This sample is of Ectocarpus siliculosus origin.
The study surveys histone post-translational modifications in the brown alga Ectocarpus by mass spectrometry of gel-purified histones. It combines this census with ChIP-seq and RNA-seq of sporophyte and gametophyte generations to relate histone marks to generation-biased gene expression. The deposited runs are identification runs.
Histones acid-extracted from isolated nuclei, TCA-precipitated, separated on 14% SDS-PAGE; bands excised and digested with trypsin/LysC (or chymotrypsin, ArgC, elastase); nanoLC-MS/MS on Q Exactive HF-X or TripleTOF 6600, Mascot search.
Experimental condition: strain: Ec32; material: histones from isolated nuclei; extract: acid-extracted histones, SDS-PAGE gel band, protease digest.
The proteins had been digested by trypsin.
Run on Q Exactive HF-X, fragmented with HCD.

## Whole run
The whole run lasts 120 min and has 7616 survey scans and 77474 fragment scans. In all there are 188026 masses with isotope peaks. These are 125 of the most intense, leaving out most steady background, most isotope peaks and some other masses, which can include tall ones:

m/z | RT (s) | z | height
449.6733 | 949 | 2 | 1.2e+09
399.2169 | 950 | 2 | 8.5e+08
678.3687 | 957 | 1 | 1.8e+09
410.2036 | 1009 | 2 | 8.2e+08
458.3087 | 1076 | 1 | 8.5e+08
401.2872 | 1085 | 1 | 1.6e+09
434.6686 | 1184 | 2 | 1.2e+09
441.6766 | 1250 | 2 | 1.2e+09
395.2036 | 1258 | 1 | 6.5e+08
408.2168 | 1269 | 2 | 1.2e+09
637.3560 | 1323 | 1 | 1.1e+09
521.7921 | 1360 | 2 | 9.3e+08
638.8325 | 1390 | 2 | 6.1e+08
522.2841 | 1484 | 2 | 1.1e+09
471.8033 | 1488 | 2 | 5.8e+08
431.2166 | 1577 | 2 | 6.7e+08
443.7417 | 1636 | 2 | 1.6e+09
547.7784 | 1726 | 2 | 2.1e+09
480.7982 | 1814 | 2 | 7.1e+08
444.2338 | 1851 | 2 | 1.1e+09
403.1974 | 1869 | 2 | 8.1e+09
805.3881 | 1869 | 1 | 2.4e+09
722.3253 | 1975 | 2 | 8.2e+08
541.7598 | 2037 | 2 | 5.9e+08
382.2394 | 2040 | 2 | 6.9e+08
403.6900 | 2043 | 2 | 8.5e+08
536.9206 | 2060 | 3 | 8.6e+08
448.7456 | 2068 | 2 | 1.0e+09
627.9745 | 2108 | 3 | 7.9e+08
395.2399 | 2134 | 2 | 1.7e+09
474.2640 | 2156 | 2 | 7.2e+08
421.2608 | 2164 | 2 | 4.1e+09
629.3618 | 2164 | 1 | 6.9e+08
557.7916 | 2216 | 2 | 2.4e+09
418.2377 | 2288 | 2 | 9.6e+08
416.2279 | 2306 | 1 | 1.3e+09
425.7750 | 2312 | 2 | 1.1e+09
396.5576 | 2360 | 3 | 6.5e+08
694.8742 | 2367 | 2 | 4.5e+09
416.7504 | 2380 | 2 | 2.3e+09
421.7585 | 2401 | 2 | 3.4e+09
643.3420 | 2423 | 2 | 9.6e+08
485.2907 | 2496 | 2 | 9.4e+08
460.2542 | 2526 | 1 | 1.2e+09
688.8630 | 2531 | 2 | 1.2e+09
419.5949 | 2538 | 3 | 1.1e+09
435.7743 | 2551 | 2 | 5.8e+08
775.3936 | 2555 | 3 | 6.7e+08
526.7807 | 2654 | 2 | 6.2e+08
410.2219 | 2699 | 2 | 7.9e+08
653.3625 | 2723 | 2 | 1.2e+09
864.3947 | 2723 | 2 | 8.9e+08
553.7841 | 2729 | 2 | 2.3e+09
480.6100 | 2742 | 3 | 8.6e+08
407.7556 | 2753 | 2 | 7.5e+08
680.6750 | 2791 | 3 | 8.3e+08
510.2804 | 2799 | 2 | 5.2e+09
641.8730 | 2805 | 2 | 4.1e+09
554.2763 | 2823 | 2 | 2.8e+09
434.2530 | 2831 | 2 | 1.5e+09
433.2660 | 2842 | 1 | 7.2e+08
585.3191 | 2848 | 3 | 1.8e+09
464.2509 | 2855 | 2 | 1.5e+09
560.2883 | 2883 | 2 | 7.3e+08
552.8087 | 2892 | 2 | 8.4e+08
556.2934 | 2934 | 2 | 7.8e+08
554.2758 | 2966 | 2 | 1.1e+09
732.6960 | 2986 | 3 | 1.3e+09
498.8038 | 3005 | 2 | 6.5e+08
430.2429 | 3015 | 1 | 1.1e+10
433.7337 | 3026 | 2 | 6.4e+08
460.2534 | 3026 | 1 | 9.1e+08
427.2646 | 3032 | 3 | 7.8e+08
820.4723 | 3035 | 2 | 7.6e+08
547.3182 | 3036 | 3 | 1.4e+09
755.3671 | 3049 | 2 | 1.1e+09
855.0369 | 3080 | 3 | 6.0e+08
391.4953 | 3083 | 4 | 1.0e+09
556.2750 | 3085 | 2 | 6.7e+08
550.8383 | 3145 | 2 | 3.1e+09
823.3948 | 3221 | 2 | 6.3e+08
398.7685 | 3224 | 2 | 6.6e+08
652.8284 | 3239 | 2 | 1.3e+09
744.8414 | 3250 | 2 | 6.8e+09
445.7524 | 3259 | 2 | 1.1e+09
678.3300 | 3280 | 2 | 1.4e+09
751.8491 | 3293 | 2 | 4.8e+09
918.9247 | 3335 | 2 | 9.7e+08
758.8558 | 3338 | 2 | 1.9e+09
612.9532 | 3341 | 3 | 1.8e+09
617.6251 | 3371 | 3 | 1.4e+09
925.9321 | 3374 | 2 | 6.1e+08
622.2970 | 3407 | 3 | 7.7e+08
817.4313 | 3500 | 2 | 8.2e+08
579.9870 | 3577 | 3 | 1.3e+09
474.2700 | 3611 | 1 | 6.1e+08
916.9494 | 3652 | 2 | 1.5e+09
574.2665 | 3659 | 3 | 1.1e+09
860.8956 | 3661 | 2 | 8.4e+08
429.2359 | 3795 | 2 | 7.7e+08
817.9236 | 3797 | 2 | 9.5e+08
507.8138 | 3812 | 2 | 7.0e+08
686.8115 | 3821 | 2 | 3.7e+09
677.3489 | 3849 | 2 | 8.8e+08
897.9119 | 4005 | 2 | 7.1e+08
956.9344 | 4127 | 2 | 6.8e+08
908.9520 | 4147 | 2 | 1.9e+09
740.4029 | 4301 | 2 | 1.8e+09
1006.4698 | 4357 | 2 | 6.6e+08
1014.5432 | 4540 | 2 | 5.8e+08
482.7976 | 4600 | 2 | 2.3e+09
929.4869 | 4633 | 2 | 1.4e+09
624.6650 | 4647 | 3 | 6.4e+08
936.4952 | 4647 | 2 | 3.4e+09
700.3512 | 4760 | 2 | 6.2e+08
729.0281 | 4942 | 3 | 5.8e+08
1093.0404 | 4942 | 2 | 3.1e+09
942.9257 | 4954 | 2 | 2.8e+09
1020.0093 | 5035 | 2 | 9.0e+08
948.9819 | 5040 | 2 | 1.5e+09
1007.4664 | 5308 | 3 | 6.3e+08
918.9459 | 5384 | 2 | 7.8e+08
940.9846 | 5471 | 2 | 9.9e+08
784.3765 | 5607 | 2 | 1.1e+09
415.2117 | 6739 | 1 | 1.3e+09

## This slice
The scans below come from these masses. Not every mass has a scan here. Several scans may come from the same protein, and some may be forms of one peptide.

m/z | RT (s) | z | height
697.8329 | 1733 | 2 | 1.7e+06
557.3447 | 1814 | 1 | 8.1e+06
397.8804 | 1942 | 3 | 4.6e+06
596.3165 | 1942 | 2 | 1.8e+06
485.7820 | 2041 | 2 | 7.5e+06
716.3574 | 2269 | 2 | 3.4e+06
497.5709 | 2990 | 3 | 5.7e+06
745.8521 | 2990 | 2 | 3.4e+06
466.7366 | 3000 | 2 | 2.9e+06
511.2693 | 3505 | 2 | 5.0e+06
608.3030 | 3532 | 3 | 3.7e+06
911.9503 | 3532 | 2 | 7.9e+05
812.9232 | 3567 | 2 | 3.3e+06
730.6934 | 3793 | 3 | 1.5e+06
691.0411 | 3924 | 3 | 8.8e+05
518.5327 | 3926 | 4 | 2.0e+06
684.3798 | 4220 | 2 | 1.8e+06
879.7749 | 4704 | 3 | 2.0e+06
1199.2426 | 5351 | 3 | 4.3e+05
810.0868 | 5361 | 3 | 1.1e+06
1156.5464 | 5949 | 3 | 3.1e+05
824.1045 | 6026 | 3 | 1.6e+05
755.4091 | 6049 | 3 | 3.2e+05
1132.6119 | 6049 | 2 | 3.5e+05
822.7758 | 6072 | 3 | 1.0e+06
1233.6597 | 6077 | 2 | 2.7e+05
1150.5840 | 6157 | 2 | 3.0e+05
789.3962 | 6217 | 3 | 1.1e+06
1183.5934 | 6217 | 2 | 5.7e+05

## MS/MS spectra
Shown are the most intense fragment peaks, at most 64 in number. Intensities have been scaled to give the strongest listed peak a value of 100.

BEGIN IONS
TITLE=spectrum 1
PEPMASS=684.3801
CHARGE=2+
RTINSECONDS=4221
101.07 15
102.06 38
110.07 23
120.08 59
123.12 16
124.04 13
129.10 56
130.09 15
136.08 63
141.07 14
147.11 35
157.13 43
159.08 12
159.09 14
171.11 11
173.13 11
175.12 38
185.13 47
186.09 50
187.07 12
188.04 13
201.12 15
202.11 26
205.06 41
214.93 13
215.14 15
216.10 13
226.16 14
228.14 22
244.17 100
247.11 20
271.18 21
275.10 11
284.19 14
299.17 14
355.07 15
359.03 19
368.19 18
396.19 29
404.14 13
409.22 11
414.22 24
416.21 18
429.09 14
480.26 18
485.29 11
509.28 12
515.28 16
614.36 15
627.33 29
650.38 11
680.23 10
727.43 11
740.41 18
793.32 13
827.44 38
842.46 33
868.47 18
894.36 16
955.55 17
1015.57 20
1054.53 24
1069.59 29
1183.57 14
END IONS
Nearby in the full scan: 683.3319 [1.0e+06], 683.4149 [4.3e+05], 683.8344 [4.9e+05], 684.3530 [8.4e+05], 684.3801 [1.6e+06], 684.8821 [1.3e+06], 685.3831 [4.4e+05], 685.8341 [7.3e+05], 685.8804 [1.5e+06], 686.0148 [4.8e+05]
Ions assigned:
y(2)	244.17
y(1)-H2O	129.10
b(3)	186.09
y(1)	147.11
y(8)	842.46
y(10)	1069.59
b(5)-NH3	396.19
a(4)	271.18
y(4)	416.21
y(9)	955.55
y(5)	515.28
y(1)-NH3	130.09
y(6)	614.36
y(2)-H2O	226.16
b(4)	299.17
b(6)-NH3	509.28
y(7)	727.43
Possible peptides:
1) GGALNLDIVVGDPK, 99%
Protein: Glycine cleavage system P protein (Esi_0221_0023, D7FRW0)
Further peaks fit a co-eluting peptide: LAEGEQLFASFR, 2+, precursor 684.35. Ions: y(1) 175.12, b(2) 185.13, y(3) 409.22, y(4) 480.26, y(6) 740.41, y(7) 868.47, y(9) 1054.53, y(10) 1183.57

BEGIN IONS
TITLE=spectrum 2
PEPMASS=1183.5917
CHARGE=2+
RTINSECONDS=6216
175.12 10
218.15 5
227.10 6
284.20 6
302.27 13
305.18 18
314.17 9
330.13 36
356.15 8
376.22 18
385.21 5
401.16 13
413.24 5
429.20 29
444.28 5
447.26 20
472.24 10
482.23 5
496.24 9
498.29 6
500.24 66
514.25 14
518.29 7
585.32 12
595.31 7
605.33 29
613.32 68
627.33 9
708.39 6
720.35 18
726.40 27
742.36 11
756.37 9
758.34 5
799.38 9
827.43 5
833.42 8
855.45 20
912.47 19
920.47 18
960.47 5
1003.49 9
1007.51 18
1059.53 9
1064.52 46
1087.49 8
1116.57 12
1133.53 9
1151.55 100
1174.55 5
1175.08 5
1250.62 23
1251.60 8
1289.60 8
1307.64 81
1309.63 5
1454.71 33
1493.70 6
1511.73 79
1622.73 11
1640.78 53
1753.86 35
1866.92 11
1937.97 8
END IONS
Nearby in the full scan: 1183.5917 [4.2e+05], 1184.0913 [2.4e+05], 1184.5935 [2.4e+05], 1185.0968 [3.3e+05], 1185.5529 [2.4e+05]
Ions assigned:
y(13)	1151.55
y(15)	1307.64
y(17)	1511.73
b(6)	613.32
b(5)	500.24
y(18)	1640.78
y(12)	1064.52
b(3)	330.13
y(19)	1753.86
y(16)	1454.71
y(7)	605.33
b(4)	429.20
b(7)	726.40
y(14)	1250.62
y(5)	447.26
b(8)	855.45
b(9)	912.47
y(8)	720.35
y(4)	376.22
y(10)	920.47
y(3)	305.18
y(11)	1007.51
a(6)	585.32
a(5)	472.24
b(10)	1059.53
y(17) 2+	756.37
int DVV	314.17
y(21)	1937.97
b(6)-H2O	595.31
y(6)	518.29
int VAL	284.20
b(7)-H2O	708.39
int DVVA	385.21
int LLEG	413.24
p-NH3 2+	1175.08
y(2)	218.15
b(5)-H2O	482.23
Possible peptides:
1) DDVVALLEGFGVSGSSLDSAAASAK, 99%
Protein: Glycine cleavage system P protein (Esi_0221_0023, D7FRW0)

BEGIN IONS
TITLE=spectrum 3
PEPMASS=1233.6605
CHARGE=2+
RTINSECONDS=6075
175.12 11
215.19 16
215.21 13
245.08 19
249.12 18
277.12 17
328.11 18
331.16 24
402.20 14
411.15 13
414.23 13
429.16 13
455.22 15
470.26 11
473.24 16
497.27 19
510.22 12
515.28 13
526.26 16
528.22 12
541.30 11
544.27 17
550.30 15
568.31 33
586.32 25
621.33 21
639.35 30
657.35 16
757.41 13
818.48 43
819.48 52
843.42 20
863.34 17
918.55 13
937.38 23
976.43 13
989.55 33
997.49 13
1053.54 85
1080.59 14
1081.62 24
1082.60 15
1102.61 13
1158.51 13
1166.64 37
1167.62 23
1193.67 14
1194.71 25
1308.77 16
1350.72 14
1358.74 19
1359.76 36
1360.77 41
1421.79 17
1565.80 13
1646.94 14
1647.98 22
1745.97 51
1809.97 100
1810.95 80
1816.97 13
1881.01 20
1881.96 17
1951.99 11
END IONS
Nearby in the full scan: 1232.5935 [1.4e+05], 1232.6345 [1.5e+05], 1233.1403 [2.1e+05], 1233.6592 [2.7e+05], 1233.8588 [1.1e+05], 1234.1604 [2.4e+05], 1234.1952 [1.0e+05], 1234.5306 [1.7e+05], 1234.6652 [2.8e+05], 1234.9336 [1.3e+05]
Ions assigned:
y(16)	1809.97
y(8)	1053.54
y(16)-CH4SO	1745.97
y(9)	1166.64
y(8)-CH4SO	989.55
b(7)-H2O	568.31
b(8)-H2O	639.35
b(7)	586.32
b(4)	331.16
y(17)	1881.01
y(6)	843.42
b(6)-H2O	497.27
y(12)	1421.79
b(8)	657.35
b(6)	515.28
Possible peptides:
1) TTGAIAAAPFGSAAILPISWM(ox)YIK, 90%
Protein: Glycine cleavage system P protein (Esi_0221_0023, D7FRW0)

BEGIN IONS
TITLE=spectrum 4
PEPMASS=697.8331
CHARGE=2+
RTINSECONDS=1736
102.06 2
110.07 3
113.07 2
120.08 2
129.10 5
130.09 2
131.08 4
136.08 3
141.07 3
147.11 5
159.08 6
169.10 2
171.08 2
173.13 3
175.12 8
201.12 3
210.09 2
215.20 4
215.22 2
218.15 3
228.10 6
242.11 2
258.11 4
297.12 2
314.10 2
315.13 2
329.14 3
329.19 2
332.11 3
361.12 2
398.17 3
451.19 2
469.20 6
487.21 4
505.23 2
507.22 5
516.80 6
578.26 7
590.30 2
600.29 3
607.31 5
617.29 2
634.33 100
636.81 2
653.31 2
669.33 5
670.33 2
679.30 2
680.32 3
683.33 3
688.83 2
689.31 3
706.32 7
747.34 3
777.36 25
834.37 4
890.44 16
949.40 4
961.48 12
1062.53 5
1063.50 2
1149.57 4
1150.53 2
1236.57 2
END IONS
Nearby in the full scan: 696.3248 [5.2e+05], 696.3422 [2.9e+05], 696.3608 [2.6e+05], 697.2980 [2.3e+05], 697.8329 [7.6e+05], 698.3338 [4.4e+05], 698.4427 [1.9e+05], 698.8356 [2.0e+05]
Ions assigned:
y(7)	777.36
y(8)	890.44
y(9)	961.48
y(6)	706.32
y(5)	578.26
b(2)	159.08
b(3)-H2O	228.10
y(4)	507.22
y(10)	1062.53
y(13) 2+	669.33
y(1)-H2O	129.10
y(1)	147.11
y(11)	1149.57
b(6)-H2O	487.21
a(2)	131.08
y(2)	218.15
y(2)-NH3	201.12
b(2)-H2O	141.07
p-NH3 2+	689.31
b(7)-H2O	600.29
p-H2O 2+	688.83
imm. E	102.06
b(4)-H2O	315.13
y(1)-NH3	130.09
b(6)	505.23
y(3)-H2O	329.19
y(12)	1236.57
int AC(cam)E	361.12
Possible peptides:
1) GTSSTAIAQAC(cam)EAK, 99%
Protein: Glycine cleavage system P protein (Esi_0221_0023, D7FRW0)

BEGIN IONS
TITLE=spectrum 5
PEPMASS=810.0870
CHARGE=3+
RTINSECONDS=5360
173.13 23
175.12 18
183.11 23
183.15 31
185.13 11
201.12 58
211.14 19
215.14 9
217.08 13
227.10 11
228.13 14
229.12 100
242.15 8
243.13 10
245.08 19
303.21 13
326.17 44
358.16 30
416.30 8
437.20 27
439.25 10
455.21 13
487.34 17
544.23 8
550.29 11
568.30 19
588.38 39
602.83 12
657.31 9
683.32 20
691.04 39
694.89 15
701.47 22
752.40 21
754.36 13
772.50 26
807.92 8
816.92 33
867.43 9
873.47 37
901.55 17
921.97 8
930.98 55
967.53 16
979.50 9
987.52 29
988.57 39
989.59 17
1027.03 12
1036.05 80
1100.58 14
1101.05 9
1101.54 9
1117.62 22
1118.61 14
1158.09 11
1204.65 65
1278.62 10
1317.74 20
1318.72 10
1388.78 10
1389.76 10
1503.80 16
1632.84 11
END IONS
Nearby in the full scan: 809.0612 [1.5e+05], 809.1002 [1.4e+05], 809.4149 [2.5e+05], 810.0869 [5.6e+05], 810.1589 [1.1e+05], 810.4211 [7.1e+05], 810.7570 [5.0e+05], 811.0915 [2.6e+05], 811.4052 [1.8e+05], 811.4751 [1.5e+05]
Ions assigned:
b(2)	229.12
y(19) 2+	1036.05
y(11)	1204.65
a(2)	201.12
y(17) 2+	930.98
int PLD	326.17
y(9)	988.57
y(19) 3+	691.04
y(5)	588.38
y(16) 2+	873.47
y(15) 2+	816.92
int PL-CO	183.15
b(3)	358.16
y(18) 2+	987.52
b(4)-H2O	437.20
y(7)	772.50
y(10)	1117.62
y(6)	701.47
y(14) 2+	752.40
y(12)	1317.74
b(6)	683.32
int PL	211.14
b(5)	568.30
int DE	245.08
y(4)	487.34
y(8)	901.55
y(14)	1503.80
y(13) 2+	694.89
y(20) 2+	1100.58
y(2)	303.21
int SE	217.08
b(4)	455.21
y(19)-H2O 2+	1027.03
y(11) 2+	602.83
int AL	185.13
y(15)	1632.84
y(21) 2+	1158.09
int EP	227.10
b(5)-H2O	550.29
y(13)	1388.78
int LE	243.13
int PLDL	439.25
int LT	215.14
y(15)-H2O 2+	807.92
y(3)	416.30
y(17)-H2O 2+	921.97
Possible peptides:
1) LDEPLDLEDALSESEALTAIRK, 99%
Protein: Glycine cleavage system P protein (Esi_0221_0023, D7FRW0)

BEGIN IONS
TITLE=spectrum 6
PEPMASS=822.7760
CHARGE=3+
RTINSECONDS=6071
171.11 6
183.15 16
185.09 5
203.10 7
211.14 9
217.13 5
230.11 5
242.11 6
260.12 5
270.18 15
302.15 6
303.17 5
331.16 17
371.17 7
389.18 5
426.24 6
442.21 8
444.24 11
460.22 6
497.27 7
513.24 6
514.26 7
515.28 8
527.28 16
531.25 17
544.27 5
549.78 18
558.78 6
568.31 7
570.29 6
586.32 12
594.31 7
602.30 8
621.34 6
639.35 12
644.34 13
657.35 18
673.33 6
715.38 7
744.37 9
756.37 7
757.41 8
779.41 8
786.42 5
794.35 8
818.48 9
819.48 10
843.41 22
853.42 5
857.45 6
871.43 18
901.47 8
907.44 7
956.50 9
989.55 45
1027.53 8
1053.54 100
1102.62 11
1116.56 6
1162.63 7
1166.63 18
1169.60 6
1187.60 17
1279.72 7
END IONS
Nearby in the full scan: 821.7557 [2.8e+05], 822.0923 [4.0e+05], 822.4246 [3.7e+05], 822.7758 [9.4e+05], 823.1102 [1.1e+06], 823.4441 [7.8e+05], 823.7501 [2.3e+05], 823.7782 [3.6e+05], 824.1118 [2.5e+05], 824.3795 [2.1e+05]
Same neutral mass as scan 3, at another charge and at about the same time. Shared peaks include scan 3's b(4), b(6), b(7), b(8), y(6), y(8) and y(9).
Ions assigned:
y(8)	1053.54
y(8)-CH4SO	989.55
y(6)	843.41
y(9)	1166.63
b(8)	657.35
b(4)	331.16
b(14)	1187.60
int PFGSAA	531.25
y(8) 2+	527.28
int LP-CO	183.15
b(7)	586.32
b(8)-H2O	639.35
b(5)	444.24
int LP	211.14
b(6)	515.28
y(6)-CH4SO	779.41
b(12)-H2O	1027.53
b(10)	901.47
int PISWM(ox)Y	794.35
y(5)	756.37
y(10)	1279.72
b(7)-H2O	568.31
b(2)	203.10
b(6)-H2O	497.27
b(3)-H2O	242.11
b(14)-H2O	1169.60
b(5)-H2O	426.24
b(13)	1116.56
int PFGSA	460.22
y(4)	570.29
int PFG	302.15
int PFGS	389.18
int TGA	230.11
b(3)	260.12
a(4)	303.17
b(2)-H2O	185.09
Possible peptides:
1) TTGAIAAAPFGSAAILPISWM(ox)YIK, 99%
Protein: Glycine cleavage system P protein (Esi_0221_0023, D7FRW0)

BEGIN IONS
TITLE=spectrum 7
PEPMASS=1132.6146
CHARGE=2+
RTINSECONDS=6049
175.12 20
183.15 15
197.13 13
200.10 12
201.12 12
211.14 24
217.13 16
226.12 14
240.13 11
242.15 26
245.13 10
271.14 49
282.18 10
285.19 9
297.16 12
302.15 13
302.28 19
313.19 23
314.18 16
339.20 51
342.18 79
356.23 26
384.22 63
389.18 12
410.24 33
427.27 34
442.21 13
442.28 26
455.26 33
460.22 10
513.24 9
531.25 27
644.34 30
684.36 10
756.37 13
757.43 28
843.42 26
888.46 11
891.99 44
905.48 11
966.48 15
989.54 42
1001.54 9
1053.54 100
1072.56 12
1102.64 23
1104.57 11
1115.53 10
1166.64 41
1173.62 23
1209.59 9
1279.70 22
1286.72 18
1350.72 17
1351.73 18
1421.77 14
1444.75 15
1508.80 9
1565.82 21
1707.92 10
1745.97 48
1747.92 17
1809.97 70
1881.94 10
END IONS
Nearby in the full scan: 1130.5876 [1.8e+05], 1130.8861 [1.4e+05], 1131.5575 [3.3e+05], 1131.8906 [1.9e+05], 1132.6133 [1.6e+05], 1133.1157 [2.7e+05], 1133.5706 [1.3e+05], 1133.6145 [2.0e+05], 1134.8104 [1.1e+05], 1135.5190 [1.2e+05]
Compared with scan 6, the neutral mass is about 202.09 Da lighter. Recurring here: scan 6's y(5), y(6), y(8), y(9) and y(10). Shifted by that mass: scan 6's b(5) to 242.15 (b(3) here), b(6) to 313.19 (b(4) here), b(7) to 384.22 (b(5) here), b(8) to 455.26 (b(6) here).
Ions assigned:
y(8)	1053.54
y(16)	1809.97
b(5)	384.22
y(16)-CH4SO	1745.97
y(8)-CH4SO	989.54
y(9)	1166.64
a(6)	427.27
b(6)	455.26
int PFGSAA	531.25
y(6)	843.42
a(5)	356.23
b(3)	242.15
y(9)-CH4SO	1102.64
b(4)	313.19
y(10)	1279.70
y(14)	1565.82
y(11) M+1	1351.73
y(11)	1350.72
y(12)	1421.77
y(5)	756.37
int PFG	302.15
int PFGS	389.18
y(16) 2+	905.48
int AAP	240.13
int PFGSA	460.22
a(4)	285.19
y(13)	1508.80
Possible peptides:
1) GAIAAAPFGSAAILPISWM(ox)YIK, 90%
2) GAIAAAPFGSAAILPISW(ox)MYIK, 5%
Protein: Glycine cleavage system P protein (Esi_0221_0023, D7FRW0)

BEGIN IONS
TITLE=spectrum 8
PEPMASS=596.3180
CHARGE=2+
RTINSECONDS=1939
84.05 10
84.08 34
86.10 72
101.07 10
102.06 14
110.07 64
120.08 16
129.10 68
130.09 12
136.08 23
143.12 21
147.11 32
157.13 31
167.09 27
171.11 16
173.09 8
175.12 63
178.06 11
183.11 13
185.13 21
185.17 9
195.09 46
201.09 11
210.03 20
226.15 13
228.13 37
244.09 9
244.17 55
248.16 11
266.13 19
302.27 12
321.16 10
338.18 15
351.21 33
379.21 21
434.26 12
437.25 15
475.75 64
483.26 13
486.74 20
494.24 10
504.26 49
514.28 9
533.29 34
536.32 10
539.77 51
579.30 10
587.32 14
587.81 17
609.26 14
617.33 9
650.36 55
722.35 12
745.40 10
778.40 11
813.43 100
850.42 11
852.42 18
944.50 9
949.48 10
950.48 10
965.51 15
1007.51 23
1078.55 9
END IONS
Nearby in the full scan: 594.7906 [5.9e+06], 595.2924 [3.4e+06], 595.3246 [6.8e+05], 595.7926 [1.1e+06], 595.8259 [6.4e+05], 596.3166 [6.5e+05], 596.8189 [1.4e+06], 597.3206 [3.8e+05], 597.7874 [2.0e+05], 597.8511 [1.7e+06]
Ions assigned:
y(6)	813.43
imm. L/I	86.10
imm. H	110.07
y(7) 2+	475.75
y(1)	175.12
y(5)	650.36
y(9) 2+	539.77
y(8) 2+	504.26
int GH	195.09
a(4)	351.21
a(2)	157.13
int GH-CO	167.09
y(8)	1007.51
imm. Y	136.08
b(2)	185.13
b(4)	379.21
int AGH	266.13
p-H2O 2+ M+1	587.81
y(2)	338.18
y(3)	437.25
p-H2O 2+	587.32
y(7)	950.48
y(4)	536.32
y(2)-NH3	321.16
Possible peptides:
1) LAGHYNVVYR, 99%
Protein: Glycine cleavage system P protein (Esi_0221_0023, D7FRW0)

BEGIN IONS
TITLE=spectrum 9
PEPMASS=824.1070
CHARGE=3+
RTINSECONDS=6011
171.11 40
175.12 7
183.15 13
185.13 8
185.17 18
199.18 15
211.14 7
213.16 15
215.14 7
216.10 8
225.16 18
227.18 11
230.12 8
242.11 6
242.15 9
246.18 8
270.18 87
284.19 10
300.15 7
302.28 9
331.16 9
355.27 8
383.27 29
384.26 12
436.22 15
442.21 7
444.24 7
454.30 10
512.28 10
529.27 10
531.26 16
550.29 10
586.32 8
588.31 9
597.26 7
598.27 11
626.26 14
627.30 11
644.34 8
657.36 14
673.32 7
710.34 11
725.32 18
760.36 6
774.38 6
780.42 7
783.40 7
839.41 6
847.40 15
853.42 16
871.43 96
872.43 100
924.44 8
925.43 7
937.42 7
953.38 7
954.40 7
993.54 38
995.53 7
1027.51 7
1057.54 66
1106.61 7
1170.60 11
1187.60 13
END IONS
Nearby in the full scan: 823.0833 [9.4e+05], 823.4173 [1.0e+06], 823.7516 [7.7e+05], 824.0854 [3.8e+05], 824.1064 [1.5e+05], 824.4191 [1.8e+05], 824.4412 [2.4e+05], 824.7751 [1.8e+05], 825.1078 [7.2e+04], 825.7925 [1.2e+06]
Ions assigned: no assignments
Possible peptides: none found

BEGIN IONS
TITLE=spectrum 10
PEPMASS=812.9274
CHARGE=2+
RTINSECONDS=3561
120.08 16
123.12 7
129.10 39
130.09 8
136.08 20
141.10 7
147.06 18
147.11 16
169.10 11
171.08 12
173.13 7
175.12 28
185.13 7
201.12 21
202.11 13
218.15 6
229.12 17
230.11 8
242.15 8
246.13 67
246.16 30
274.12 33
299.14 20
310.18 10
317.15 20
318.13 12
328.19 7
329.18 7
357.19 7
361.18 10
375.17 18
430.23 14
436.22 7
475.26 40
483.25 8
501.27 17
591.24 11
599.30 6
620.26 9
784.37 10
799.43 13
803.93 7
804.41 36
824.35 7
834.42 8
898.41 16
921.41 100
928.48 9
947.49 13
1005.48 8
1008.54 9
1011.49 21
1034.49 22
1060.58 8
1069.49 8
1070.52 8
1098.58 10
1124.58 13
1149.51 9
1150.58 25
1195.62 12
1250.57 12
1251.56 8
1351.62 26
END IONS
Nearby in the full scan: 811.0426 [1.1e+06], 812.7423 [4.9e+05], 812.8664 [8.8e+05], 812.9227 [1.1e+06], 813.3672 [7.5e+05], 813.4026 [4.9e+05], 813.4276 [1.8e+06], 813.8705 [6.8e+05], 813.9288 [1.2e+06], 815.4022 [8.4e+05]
Ions assigned:
y(1)-H2O	129.10
p-NH3 2+	804.41
y(2)-NH3	201.12
y(9)	1011.49
b(3)	317.15
b(3)-H2O	299.14
imm. Y	136.08
b(5)	501.27
y(1)	147.11
y(8)	898.41
b(4)	430.23
y(9)-CH4SO	947.49
y(10)	1124.58
b(2)-H2O	171.08
y(11)	1195.62
y(7)	784.37
b(10)-H2O	1008.54
b(5)-H2O	483.25
y(1)-NH3	130.09
y(10)-CH4SO	1060.58
y(8)-CH4SO	834.42
y(4)	436.22
y(2)	218.15
y(5)	599.30
Possible peptides:
1) STQLAILNANYM(ox)AAK, 90%
Protein: Glycine cleavage system P protein (Esi_0221_0023, D7FRW0)

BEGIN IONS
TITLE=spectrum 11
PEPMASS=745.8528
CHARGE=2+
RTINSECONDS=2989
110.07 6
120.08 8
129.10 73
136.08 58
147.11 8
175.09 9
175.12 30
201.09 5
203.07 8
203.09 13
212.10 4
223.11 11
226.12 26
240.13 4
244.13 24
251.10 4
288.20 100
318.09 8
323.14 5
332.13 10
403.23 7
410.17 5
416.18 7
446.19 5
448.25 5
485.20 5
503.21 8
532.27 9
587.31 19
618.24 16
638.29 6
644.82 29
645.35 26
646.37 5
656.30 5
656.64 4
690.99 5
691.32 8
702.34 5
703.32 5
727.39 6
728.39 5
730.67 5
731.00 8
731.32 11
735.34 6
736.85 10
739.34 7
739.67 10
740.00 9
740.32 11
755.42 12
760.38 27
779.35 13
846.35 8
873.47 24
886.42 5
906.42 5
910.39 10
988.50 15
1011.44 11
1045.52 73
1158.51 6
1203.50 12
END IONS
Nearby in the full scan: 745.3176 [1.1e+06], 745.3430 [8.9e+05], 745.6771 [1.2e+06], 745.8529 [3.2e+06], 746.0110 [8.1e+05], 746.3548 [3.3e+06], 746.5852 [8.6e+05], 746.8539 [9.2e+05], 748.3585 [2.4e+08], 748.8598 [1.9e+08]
Ions assigned:
y(2)	288.20
y(9)	1045.52
y(1)	175.12
y(11) 2+	644.82
y(6)	760.38
y(5)	645.35
int DK	244.13
y(7)	873.47
y(10) 2+	587.31
b(6)	618.24
y(8)	988.50
b(11)	1203.50
b(7)	731.32
p-H2O 2+	736.85
y(4)	532.27
b(2)	203.07
b(3)	318.09
b(8)	846.35
b(5)	503.21
y(3)	403.23
int DDKG	416.18
y(12) 2+	702.34
b(4)	446.19
b(5)-H2O	485.20
Possible peptides:
1) SDDKGDIDIEDLR, 99%
Protein: Glycine cleavage system P protein (Esi_0221_0023, D7FRW0)
Further peaks fit a co-eluting peptide: MAEFTMSEDTATR, 2+, precursor 745.32. Ions: b(2) 203.09, b(3) 332.13, y(4) 448.25, y(7) 779.35, y(8) 910.39, y(9) 1011.44, y(10) 1158.51

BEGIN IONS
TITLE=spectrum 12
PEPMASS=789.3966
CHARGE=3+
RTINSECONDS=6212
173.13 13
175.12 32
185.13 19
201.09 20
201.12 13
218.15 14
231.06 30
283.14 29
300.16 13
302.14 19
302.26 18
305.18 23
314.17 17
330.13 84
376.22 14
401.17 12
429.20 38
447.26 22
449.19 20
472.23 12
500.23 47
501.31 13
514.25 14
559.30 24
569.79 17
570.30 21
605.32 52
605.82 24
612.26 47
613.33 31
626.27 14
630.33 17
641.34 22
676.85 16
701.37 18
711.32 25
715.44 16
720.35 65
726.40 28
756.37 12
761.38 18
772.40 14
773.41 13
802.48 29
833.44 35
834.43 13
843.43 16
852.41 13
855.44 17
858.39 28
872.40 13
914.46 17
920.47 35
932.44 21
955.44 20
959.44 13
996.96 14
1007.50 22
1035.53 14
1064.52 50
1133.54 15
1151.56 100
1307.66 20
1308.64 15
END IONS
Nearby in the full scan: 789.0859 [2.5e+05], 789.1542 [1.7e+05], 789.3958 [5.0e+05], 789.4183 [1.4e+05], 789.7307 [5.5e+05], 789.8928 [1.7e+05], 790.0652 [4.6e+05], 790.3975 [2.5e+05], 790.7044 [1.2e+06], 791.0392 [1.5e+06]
The same neutral mass as scan 2, in a different charge state and at about the same time. Shared peaks include that scan's y(7), y(8), y(10), y(11), y(12), y(13), y(15) and y(17) 2+.
Ions assigned:
y(13)	1151.56
b(3)	330.13
y(8)	720.35
y(7)	605.32
y(12)	1064.52
b(5)	500.23
b(4)	429.20
y(10)	920.47
y(9)	833.44
b(2)	231.06
b(7)	726.40
y(3)	305.18
y(11)	1007.50
y(5)	447.26
y(15)	1307.66
int AL	185.13
a(3)	302.14
b(8)	855.44
int DVV	314.17
y(13)-H2O	1133.54
y(4)	376.22
y(2)	218.15
y(2)-NH3	201.12
int LEG	300.16
y(17) 2+	756.37
Possible peptides:
1) DDVVALLEGFGVSGSSLDSAAASAK, 99%
Protein: Glycine cleavage system P protein (Esi_0221_0023, D7FRW0)

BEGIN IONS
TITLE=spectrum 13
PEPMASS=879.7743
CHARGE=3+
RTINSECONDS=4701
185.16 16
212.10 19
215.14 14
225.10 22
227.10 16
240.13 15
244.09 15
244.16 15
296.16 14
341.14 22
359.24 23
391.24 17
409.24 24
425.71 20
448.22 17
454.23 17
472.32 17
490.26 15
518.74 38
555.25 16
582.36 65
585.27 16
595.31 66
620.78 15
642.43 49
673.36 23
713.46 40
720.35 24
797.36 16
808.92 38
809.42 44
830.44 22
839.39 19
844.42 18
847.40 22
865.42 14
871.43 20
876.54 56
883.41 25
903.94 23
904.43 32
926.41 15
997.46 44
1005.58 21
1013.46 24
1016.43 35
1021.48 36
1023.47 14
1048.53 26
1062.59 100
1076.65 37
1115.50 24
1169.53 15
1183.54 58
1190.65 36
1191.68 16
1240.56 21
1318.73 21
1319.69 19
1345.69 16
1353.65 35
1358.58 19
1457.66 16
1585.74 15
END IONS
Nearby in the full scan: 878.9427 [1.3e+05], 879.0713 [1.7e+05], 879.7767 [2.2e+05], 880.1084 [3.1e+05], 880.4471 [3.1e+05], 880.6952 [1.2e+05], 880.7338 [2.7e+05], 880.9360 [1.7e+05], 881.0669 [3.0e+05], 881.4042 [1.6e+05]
Ions assigned:
y(10)	1062.59
y(8)	876.54
y(6)	642.43
y(16) 2+ M+1	809.42
y(7)	713.46
y(16) 2+	808.92
y(11)	1190.65
b(10)	1021.48
y(3)	359.24
y(9)	1005.58
y(4)	472.32
int PNSGAQ	555.25
b(5)	490.26
a(3)	244.16
b(2)	215.14
Possible peptides:
1) ITGFAAC(pam)SAQPNSGAQGEYAGLLAIR, 35%
Protein: Glycine cleavage system P protein (Esi_0221_0023, D7FRW0), if the peptide is right

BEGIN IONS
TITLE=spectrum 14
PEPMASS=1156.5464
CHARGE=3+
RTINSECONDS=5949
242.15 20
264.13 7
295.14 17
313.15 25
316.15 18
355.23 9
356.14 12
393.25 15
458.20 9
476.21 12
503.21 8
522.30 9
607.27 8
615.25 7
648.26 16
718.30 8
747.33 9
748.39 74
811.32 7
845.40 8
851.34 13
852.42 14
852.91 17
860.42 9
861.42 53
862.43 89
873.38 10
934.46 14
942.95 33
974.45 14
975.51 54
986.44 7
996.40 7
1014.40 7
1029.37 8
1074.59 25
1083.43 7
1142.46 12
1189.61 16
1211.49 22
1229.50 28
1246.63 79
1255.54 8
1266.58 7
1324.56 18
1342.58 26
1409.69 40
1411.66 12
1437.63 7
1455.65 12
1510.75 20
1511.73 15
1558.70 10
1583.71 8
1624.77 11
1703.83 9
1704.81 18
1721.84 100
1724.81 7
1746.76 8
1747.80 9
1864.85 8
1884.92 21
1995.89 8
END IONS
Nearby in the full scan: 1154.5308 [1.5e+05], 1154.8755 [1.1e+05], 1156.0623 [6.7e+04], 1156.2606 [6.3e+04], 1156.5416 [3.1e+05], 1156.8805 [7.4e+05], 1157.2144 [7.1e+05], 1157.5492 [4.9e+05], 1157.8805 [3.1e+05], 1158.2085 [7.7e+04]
Ions assigned:
y(15)	1721.84
y(7)	862.43
y(11)	1246.63
y(6)	748.39
y(8)	975.51
y(15) 2+	861.42
y(12)	1409.69
y(16) 2+	942.95
b(12)	1229.50
b(13)	1342.58
y(9)	1074.59
int PNT	313.15
b(12)-H2O	1211.49
y(16)	1884.92
int IQ	242.15
y(13)	1510.75
b(3)	316.15
y(15)-NH3	1704.81
b(13)-H2O	1324.56
int PNT-H2O	295.14
y(15)-NH3 2+	852.91
int PNTYGD	648.26
y(10)	1189.61
y(3)	393.25
y(15)-H2O 2+	852.42
b(8)	851.34
int YPNT	476.21
int PEE	356.14
b(14)	1455.65
y(14)	1624.77
int LIQ	355.23
y(4)	522.30
y(15)-H2O	1703.83
int PEEF	503.21
b(16)	1746.76
b(15)	1583.71
b(6)	607.27
y(7)-NH3	845.40
b(7)-H2O	718.30
b(10)-H2O	1083.43
b(9)-H2O	996.40
b(9)	1014.40
b(14)-H2O	1437.63
Possible peptides:
1) TVDFSGEDYSGALIQYPNTYGDVINPEEFVK, 99%
Protein: Glycine cleavage system P protein (Esi_0221_0023, D7FRW0)

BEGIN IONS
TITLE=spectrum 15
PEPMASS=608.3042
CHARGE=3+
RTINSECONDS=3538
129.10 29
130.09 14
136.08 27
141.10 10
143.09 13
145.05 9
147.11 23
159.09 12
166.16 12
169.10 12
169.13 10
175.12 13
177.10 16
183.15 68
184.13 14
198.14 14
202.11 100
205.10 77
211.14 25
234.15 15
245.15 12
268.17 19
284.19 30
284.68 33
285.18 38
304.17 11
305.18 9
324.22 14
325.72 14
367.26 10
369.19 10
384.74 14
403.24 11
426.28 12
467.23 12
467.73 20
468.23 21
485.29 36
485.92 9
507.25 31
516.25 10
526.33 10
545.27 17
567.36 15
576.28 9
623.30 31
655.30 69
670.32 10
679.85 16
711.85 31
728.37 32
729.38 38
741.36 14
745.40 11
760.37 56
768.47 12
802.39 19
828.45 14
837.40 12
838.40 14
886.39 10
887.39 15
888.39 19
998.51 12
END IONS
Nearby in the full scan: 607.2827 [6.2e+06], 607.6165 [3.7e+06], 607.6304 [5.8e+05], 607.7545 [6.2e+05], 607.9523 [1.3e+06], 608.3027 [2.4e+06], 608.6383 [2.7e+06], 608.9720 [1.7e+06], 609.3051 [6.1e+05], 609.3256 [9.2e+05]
Ions assigned:
b(2)	205.10
y(13) 2+	655.30
y(15) 2+	760.37
y(15)-CH4SO 2+	728.37
y(14) 2+	711.85
y(15) 3+	507.25
y(13)-CH4SO 2+	623.30
y(1)-H2O	129.10
imm. Y	136.08
y(1)	147.11
int PLG	268.17
y(11) 2+	545.27
a(2)	177.10
y(14)-CH4SO 2+	679.85
y(2)	234.15
y(7)	741.36
y(1)-NH3	130.09
b(3)	304.17
y(6)	670.32
y(3)	305.18
Possible peptides:
1) FGVPLGYGGPHAAFM(ox)ASK, 99%
Protein: Glycine cleavage system P protein (Esi_0221_0023, D7FRW0)

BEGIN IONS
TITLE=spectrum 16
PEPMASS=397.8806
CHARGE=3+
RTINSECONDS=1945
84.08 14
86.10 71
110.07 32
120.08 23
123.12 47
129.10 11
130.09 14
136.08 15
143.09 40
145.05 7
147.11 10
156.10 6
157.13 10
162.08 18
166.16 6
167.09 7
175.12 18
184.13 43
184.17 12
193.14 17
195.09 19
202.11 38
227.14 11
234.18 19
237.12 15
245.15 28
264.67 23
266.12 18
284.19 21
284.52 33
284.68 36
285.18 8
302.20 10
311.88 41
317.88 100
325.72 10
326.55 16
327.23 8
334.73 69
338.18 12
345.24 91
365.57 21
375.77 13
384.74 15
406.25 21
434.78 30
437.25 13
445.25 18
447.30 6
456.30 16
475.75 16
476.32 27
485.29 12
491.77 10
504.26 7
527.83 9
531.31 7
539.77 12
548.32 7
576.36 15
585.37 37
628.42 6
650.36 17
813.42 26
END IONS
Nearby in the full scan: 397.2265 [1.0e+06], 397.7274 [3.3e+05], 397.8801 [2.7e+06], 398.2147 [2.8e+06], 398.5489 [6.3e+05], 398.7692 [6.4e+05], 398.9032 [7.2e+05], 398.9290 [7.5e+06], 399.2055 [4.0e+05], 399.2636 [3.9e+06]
The same neutral mass as scan 8, at another charge and at about the same time. Recurring here: that scan's y(1), y(2), y(3), y(5), y(6), y(7) 2+, y(8) 2+ and y(9) 2+.
Ions assigned:
imm. L/I	86.10
imm. H	110.07
y(6)	813.42
y(1)	175.12
y(5)	650.36
y(7) 2+	475.75
imm. Y	136.08
y(3)	437.25
y(2)	338.18
y(9) 2+	539.77
a(2)	157.13
y(8) 2+	504.26
Possible peptides:
1) LAGHYNVVYR, 99%
Protein: Glycine cleavage system P protein (Esi_0221_0023, D7FRW0)

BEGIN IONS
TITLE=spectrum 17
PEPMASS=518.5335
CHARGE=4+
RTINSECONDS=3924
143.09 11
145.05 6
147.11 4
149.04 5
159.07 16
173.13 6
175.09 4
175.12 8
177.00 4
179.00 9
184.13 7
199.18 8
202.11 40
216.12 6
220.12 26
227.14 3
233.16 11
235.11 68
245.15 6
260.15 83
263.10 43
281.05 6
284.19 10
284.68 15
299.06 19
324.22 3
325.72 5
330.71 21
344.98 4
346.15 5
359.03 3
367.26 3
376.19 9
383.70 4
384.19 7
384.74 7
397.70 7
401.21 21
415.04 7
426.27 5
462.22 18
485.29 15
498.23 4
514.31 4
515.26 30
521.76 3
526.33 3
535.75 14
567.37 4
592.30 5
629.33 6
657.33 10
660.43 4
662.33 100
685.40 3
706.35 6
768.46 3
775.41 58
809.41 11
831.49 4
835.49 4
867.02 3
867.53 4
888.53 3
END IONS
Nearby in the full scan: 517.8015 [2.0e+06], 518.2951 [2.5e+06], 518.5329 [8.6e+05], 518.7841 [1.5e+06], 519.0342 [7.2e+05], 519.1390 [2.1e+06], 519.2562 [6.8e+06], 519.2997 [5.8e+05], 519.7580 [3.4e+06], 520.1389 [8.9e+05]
Ions assigned:
y(5) 2+	330.71
b(9) 2+	462.22
b(10) 2+	535.75
b(7)	657.33
b(8) 2+	397.70
a(7)	629.33
b(13) 2+	706.35
b(11) 2+	592.30
y(1)	147.11
y(7)	888.53
Possible peptides:
1) GRDGLSAHEFILDLRPFK, 90%
Protein: Glycine cleavage system P protein (Esi_0221_0023, D7FRW0)

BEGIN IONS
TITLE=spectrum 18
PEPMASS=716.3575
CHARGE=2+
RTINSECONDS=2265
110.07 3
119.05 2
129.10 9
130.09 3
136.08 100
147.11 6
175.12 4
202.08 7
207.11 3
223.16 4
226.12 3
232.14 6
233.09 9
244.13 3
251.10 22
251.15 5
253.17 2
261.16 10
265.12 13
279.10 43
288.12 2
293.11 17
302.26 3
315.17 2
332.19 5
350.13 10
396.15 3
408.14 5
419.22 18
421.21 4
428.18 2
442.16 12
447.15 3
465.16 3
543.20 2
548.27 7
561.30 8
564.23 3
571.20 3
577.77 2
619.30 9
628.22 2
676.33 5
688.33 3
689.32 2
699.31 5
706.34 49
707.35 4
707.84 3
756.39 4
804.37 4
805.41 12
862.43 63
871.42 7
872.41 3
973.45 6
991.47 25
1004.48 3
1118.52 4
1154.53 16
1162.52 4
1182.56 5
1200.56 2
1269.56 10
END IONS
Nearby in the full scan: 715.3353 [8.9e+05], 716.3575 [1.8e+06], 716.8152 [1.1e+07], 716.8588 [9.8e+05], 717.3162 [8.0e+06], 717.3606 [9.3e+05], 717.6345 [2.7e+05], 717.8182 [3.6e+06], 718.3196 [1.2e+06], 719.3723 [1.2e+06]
Ions assigned:
y(5)	561.30
b(7)	871.42
y(2)	232.14
y(6)	676.33
b(10)-H2O	1182.56
y(1)	175.12
p-H2O 2+	707.35
b(6)	756.39
y(10)	1162.52
p-NH3 2+	707.84
b(10)	1200.56
b(2)-NH3	253.17
Possible peptides:
1) IREEIDDISEGR, 90%
Protein: Glycine cleavage system P protein (Esi_0221_0023, D7FRW0)
Further peaks fit a co-eluting peptide: YDYEGVSAESANK, 2+, precursor 716.81. Ions: y(1) 147.11, y(2) 261.16, b(2) 279.10, y(3) 332.19, y(4) 419.22, b(3) 442.16, y(5) 548.27, b(4) 571.20, y(6) 619.30, b(5) 628.22, y(7) 706.34, y(8) 805.41, y(9) 862.43, y(10) 991.47, y(11) 1154.53, y(12) 1269.56

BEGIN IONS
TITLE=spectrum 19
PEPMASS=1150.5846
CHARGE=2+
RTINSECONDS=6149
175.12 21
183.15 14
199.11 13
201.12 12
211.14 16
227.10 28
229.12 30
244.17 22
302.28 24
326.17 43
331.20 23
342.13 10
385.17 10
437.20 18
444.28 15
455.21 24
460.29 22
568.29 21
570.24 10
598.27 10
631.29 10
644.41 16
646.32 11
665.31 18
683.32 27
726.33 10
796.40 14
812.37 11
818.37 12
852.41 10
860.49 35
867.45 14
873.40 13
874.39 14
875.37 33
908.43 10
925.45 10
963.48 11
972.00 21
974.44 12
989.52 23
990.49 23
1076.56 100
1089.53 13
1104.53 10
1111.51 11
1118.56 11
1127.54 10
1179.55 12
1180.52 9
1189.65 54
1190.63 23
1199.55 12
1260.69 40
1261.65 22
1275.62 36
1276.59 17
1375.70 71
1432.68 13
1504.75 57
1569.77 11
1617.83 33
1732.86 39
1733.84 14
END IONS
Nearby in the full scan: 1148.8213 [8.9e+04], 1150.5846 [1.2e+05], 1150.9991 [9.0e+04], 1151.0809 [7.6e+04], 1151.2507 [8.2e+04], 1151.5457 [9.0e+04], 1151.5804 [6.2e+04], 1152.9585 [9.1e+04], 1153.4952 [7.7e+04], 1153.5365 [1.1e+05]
Relative to scan 5, this peptide measures about 128.08 Da lighter. Shared peaks include that scan's b(2), b(4), b(5) and b(6). Moved by the same mass: that scan's y(7) to 644.41 (y(6) here), y(9) to 860.49 (y(8) here), y(10) to 989.52 (y(9) here), y(11) to 1076.56 (y(10) here), y(12) to 1189.65 (y(11) here).
Ions assigned:
y(10)	1076.56
y(13)	1375.70
y(14)	1504.75
y(11)	1189.65
int PLD	326.17
y(12)	1260.69
y(16)	1732.86
y(8)	860.49
y(15)	1617.83
b(2)	229.12
int EP	227.10
b(6)	683.32
b(4)	455.21
y(9)	989.52
y(4)	460.29
y(1)	175.12
b(5)	568.29
y(18) 2+	972.00
b(6)-H2O	665.31
b(4)-H2O	437.20
int PL	211.14
y(6)	644.41
b(7)	796.40
int PL-CO	183.15
int EP-CO	199.11
a(2)	201.12
b(10)	1111.51
y(18)-NH3 2+	963.48
b(8)	925.45
int DEP	342.13
Possible peptides:
1) LDEPLDLEDALSESEALTAIR, 99%
Protein: Glycine cleavage system P protein (Esi_0221_0023, D7FRW0)

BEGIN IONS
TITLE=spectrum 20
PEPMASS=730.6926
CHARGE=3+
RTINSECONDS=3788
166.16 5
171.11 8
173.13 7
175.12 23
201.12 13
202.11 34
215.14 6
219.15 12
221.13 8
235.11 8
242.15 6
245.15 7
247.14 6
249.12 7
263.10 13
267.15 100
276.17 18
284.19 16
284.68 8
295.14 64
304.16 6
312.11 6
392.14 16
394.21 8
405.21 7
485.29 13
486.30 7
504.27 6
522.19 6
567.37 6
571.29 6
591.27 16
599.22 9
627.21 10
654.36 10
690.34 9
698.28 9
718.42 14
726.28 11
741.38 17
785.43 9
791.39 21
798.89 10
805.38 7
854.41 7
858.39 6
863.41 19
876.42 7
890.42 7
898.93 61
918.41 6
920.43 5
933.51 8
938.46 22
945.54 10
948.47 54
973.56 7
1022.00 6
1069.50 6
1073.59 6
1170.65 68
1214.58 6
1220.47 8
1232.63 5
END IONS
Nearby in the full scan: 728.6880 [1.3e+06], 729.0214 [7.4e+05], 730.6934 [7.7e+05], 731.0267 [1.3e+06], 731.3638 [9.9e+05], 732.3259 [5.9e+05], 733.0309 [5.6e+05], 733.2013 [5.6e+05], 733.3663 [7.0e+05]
Ions assigned:
a(2)	267.15
y(10)	1170.65
b(2)	295.14
y(15) 2+	898.93
y(16) 2+	948.47
y(1)	175.12
y(14) 2+	863.41
y(2)	276.17
y(12) 2+	741.38
y(6)	718.42
int FV-CO	219.15
y(8)	945.54
y(11) 2+	654.36
y(13) 2+	798.89
b(3)	394.21
int VA	171.11
y(3)	405.21
y(14)-H2O 2+	854.41
y(15)-NH3 2+	890.42
y(17) 2+	1022.00
int C(pam)H	312.11
y(9)	1073.59
int FV	247.14
int IT	215.14
Possible peptides:
1) FFVAEDC(pam)HPQNITLVETR, 90%
Protein: Glycine cleavage system P protein (Esi_0221_0023, D7FRW0)

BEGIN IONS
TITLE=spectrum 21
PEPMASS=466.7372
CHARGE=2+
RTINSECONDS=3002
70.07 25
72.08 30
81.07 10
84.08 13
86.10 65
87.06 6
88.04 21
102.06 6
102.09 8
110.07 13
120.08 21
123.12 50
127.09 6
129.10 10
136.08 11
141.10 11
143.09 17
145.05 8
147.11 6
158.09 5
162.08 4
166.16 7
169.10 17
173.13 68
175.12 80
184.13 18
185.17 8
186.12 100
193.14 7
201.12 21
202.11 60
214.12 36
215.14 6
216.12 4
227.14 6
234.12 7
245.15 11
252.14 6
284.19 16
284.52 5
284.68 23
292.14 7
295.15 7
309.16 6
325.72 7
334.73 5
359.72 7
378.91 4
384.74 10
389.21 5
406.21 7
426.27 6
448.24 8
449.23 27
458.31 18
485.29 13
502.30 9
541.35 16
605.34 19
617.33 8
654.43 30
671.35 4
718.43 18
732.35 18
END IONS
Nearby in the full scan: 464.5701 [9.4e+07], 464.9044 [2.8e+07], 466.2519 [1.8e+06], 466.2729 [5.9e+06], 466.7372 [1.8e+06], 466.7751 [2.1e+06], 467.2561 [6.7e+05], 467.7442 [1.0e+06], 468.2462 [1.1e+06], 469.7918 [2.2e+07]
Ions assigned:
y(1)	175.12
a(2)	173.13
imm. L/I	86.10
imm. V	72.08
imm. D	88.04
b(2)	201.12
y(6)	732.35
y(4)	502.30
y(5)	617.33
y(5) 2+	309.16
y(1)-NH3	158.09
y(3)	389.21
Possible peptides:
1) SLDDLVDR, 99%
Protein: Glycine cleavage system P protein (Esi_0221_0023, D7FRW0)

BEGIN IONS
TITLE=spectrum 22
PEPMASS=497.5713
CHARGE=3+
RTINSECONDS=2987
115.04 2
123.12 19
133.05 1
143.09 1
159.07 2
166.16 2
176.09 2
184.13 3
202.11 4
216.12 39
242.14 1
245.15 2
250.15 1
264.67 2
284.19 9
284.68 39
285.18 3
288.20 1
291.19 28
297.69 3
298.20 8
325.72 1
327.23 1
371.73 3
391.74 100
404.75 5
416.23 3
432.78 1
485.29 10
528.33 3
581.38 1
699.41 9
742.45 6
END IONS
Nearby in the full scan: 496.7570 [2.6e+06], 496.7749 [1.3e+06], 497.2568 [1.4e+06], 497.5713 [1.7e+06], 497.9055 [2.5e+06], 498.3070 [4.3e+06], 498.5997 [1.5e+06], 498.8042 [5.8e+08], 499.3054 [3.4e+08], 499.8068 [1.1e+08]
Ions assigned:
y(2)	288.20
Possible peptides:
1) SDDKGDIDIEDLR, 60%
Protein: Glycine cleavage system P protein (Esi_0221_0023, D7FRW0), if the peptide is right

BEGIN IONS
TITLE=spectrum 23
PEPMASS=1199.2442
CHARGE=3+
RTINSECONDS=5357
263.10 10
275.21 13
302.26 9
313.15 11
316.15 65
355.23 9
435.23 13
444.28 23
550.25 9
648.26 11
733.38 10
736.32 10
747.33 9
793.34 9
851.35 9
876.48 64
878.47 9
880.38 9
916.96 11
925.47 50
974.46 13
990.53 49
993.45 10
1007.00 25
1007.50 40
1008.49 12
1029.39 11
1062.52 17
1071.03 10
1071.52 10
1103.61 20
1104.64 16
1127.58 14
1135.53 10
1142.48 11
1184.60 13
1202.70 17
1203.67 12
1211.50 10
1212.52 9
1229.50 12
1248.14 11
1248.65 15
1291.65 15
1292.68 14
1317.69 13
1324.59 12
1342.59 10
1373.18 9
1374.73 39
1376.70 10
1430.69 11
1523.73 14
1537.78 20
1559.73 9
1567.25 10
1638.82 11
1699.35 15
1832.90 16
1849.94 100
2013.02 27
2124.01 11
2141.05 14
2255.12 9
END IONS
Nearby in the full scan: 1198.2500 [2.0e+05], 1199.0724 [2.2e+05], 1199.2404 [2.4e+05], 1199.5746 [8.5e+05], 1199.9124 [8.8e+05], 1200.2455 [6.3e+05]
Compared with scan 14, this peptide measures about 128.09 Da heavier. Shared peaks include that scan's b(3), b(8), b(12) and b(13). Shifted by that mass: that scan's y(6) to 876.48 (y(7) here), y(7) to 990.53 (y(8) here), y(8) to 1103.61 (y(9) here), y(9) to 1202.70 (y(10) here), y(10) to 1317.69 (y(11) here).
Ions assigned:
y(16)	1849.94
b(3)	316.15
y(7)	876.48
y(16) 2+	925.47
y(8)	990.53
y(17) 2+ M+1	1007.50
y(12)	1374.73
y(17)	2013.02
y(17) 2+	1007.00
y(9)	1103.61
y(13)	1537.78
y(18)-NH3 2+	1062.52
y(10)	1202.70
y(16)-NH3	1832.90
y(23) 2+	1291.65
y(27) 2+	1523.73
y(19) 2+	1127.58
y(18)	2141.05
y(2)	275.21
y(11)	1317.69
b(12)	1229.50
b(13)-H2O	1324.59
y(16)-NH3 2+	916.96
y(14)	1638.82
int PNTYGD	648.26
y(25) 2+	1430.69
y(22) 2+	1248.14
y(18)-NH3	2124.01
int PNT	313.15
int DF	263.10
y(18) 2+	1071.03
b(13)	1342.59
b(7)	736.32
y(28) 2+	1567.25
b(12)-H2O	1211.50
y(24) 2+	1373.18
int LIQ	355.23
b(5)	550.25
b(8)	851.35
Possible peptides:
1) TVDFSGEDYSGALIQYPNTYGDVINPEEFVKK, 99%
Protein: Glycine cleavage system P protein (Esi_0221_0023, D7FRW0)

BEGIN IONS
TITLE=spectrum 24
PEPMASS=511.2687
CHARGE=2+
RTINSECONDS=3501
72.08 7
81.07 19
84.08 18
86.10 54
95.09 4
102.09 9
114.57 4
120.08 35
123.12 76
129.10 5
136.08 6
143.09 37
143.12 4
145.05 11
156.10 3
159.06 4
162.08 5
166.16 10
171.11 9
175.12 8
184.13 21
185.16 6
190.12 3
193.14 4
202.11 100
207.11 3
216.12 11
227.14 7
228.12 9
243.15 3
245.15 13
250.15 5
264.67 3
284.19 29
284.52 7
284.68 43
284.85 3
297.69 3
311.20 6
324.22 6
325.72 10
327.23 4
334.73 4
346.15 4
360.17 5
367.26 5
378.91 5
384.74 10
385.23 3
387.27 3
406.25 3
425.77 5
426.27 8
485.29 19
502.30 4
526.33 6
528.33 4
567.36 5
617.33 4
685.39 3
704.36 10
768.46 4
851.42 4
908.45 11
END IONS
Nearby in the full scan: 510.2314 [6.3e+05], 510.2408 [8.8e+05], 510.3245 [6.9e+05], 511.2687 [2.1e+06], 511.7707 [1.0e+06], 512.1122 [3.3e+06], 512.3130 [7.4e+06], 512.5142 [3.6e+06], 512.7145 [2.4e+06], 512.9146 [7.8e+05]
Ions assigned:
imm. L/I	86.10
imm. F	120.08
y(8)	908.45
y(6)	704.36
b(2)	171.11
y(1)	175.12
imm. V	72.08
a(2)	143.12
y(7)	851.42
y(5)	617.33
y(4)	502.30
y(3)	387.27
Possible peptides:
1) IGFSDDLVR, 99%
Protein: Glycine cleavage system P protein (Esi_0221_0023, D7FRW0)

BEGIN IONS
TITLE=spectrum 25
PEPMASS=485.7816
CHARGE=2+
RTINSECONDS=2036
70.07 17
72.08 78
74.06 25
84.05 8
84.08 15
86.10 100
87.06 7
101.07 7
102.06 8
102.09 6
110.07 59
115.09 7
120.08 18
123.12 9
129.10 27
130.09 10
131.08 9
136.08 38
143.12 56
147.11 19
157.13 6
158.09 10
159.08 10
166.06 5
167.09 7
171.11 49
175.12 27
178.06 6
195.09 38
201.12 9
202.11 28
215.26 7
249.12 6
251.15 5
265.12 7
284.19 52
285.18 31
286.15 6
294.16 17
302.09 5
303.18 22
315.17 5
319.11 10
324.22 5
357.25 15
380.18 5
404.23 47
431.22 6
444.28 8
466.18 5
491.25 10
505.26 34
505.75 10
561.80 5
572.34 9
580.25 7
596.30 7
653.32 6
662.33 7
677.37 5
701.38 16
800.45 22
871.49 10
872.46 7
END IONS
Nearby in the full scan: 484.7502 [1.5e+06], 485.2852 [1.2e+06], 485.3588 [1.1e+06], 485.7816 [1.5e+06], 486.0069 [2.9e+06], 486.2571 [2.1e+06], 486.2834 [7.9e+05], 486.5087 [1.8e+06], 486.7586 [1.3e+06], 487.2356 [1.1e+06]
Ions assigned:
imm. L/I	86.10
imm. V	72.08
a(2)	143.12
b(2)	171.11
y(1)-H2O	129.10
y(7)	800.45
y(1)	147.11
imm. P	70.07
y(6)	701.38
y(3)	357.25
imm. K-NH3	84.08
y(8)	871.49
y(1)-NH3	130.09
y(5)	572.34
imm. E	102.06
y(4)	444.28
imm. E-H2O	84.05
imm. Q	101.07
b(6)-H2O	596.30
Possible peptides:
1) VAVEQSPLK, 99%
Protein: Glycine cleavage system P protein (Esi_0221_0023, D7FRW0)
Further peaks fit a co-eluting peptide: GHVHAQELHLSNLTTGAR, 4+, precursor 486.01. Ions: y(1) 175.12, b(2) 195.09, b(3) 294.16, y(3) 303.18, y(4) 404.23, b(4) 431.22

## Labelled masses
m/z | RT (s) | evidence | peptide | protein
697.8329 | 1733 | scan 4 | GTSSTAIAQAC(cam)EAK | Glycine cleavage system P protein (D7FRW0)
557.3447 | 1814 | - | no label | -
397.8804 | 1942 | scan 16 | LAGHYNVVYR | Glycine cleavage system P protein (D7FRW0)
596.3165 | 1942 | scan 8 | LAGHYNVVYR | Glycine cleavage system P protein (D7FRW0)
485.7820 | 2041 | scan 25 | VAVEQSPLK | Glycine cleavage system P protein (D7FRW0)
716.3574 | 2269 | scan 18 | IREEIDDISEGR | Glycine cleavage system P protein (D7FRW0)
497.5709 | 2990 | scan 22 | SDDKGDIDIEDLR (uncertain) | Glycine cleavage system P protein (D7FRW0), if the peptide is right
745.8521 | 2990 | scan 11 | SDDKGDIDIEDLR | Glycine cleavage system P protein (D7FRW0)
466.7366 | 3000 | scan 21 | SLDDLVDR | Glycine cleavage system P protein (D7FRW0)
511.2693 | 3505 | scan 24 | IGFSDDLVR | Glycine cleavage system P protein (D7FRW0)
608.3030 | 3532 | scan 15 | FGVPLGYGGPHAAFM(ox)ASK | Glycine cleavage system P protein (D7FRW0)
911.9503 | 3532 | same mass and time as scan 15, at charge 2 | FGVPLGYGGPHAAFM(ox)ASK | Glycine cleavage system P protein (D7FRW0)
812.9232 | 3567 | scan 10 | STQLAILNANYM(ox)AAK | Glycine cleavage system P protein (D7FRW0)
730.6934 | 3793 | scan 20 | FFVAEDC(pam)HPQNITLVETR | Glycine cleavage system P protein (D7FRW0)
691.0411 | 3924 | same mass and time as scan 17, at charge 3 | GRDGLSAHEFILDLRPFK | Glycine cleavage system P protein (D7FRW0)
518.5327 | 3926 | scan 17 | GRDGLSAHEFILDLRPFK | Glycine cleavage system P protein (D7FRW0)
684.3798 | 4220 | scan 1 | GGALNLDIVVGDPK | Glycine cleavage system P protein (D7FRW0)
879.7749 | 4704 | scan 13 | ITGFAAC(pam)SAQPNSGAQGEYAGLLAIR (only a guess) | Glycine cleavage system P protein (D7FRW0), if the peptide is right
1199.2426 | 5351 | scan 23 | TVDFSGEDYSGALIQYPNTYGDVINPEEFVKK | Glycine cleavage system P protein (D7FRW0)
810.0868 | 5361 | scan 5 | LDEPLDLEDALSESEALTAIRK | Glycine cleavage system P protein (D7FRW0)
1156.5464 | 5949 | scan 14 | TVDFSGEDYSGALIQYPNTYGDVINPEEFVK | Glycine cleavage system P protein (D7FRW0)
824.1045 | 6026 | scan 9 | no label | -
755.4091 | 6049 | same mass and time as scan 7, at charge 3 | GAIAAAPFGSAAILPISWM(ox)YIK (site uncertain) | Glycine cleavage system P protein (D7FRW0)
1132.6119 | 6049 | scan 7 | GAIAAAPFGSAAILPISWM(ox)YIK (site uncertain) | Glycine cleavage system P protein (D7FRW0)
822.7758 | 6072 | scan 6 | TTGAIAAAPFGSAAILPISWM(ox)YIK | Glycine cleavage system P protein (D7FRW0)
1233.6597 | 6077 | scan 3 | TTGAIAAAPFGSAAILPISWM(ox)YIK | Glycine cleavage system P protein (D7FRW0)
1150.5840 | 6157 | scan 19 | LDEPLDLEDALSESEALTAIR | Glycine cleavage system P protein (D7FRW0)
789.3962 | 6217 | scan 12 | DDVVALLEGFGVSGSSLDSAAASAK | Glycine cleavage system P protein (D7FRW0)
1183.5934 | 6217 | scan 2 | DDVVALLEGFGVSGSSLDSAAASAK | Glycine cleavage system P protein (D7FRW0)

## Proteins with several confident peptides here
- Scans 1, 2, 3, 4, 5, 6, 7, 8, 10, 11, 12, 14, 15, 16, 17, 18, 19, 20, 21, 23, 24 and 25: 19 peptides of Glycine cleavage system P protein (Esi_0221_0023, D7FRW0). These scans cover residues 68-75, 83-104, 203-266, 304-321, 430-443, 466-499, 654-666, 783-806, 816-858 and 912-932 of its 1000 residues. Scans 13 and 22 may belong here too.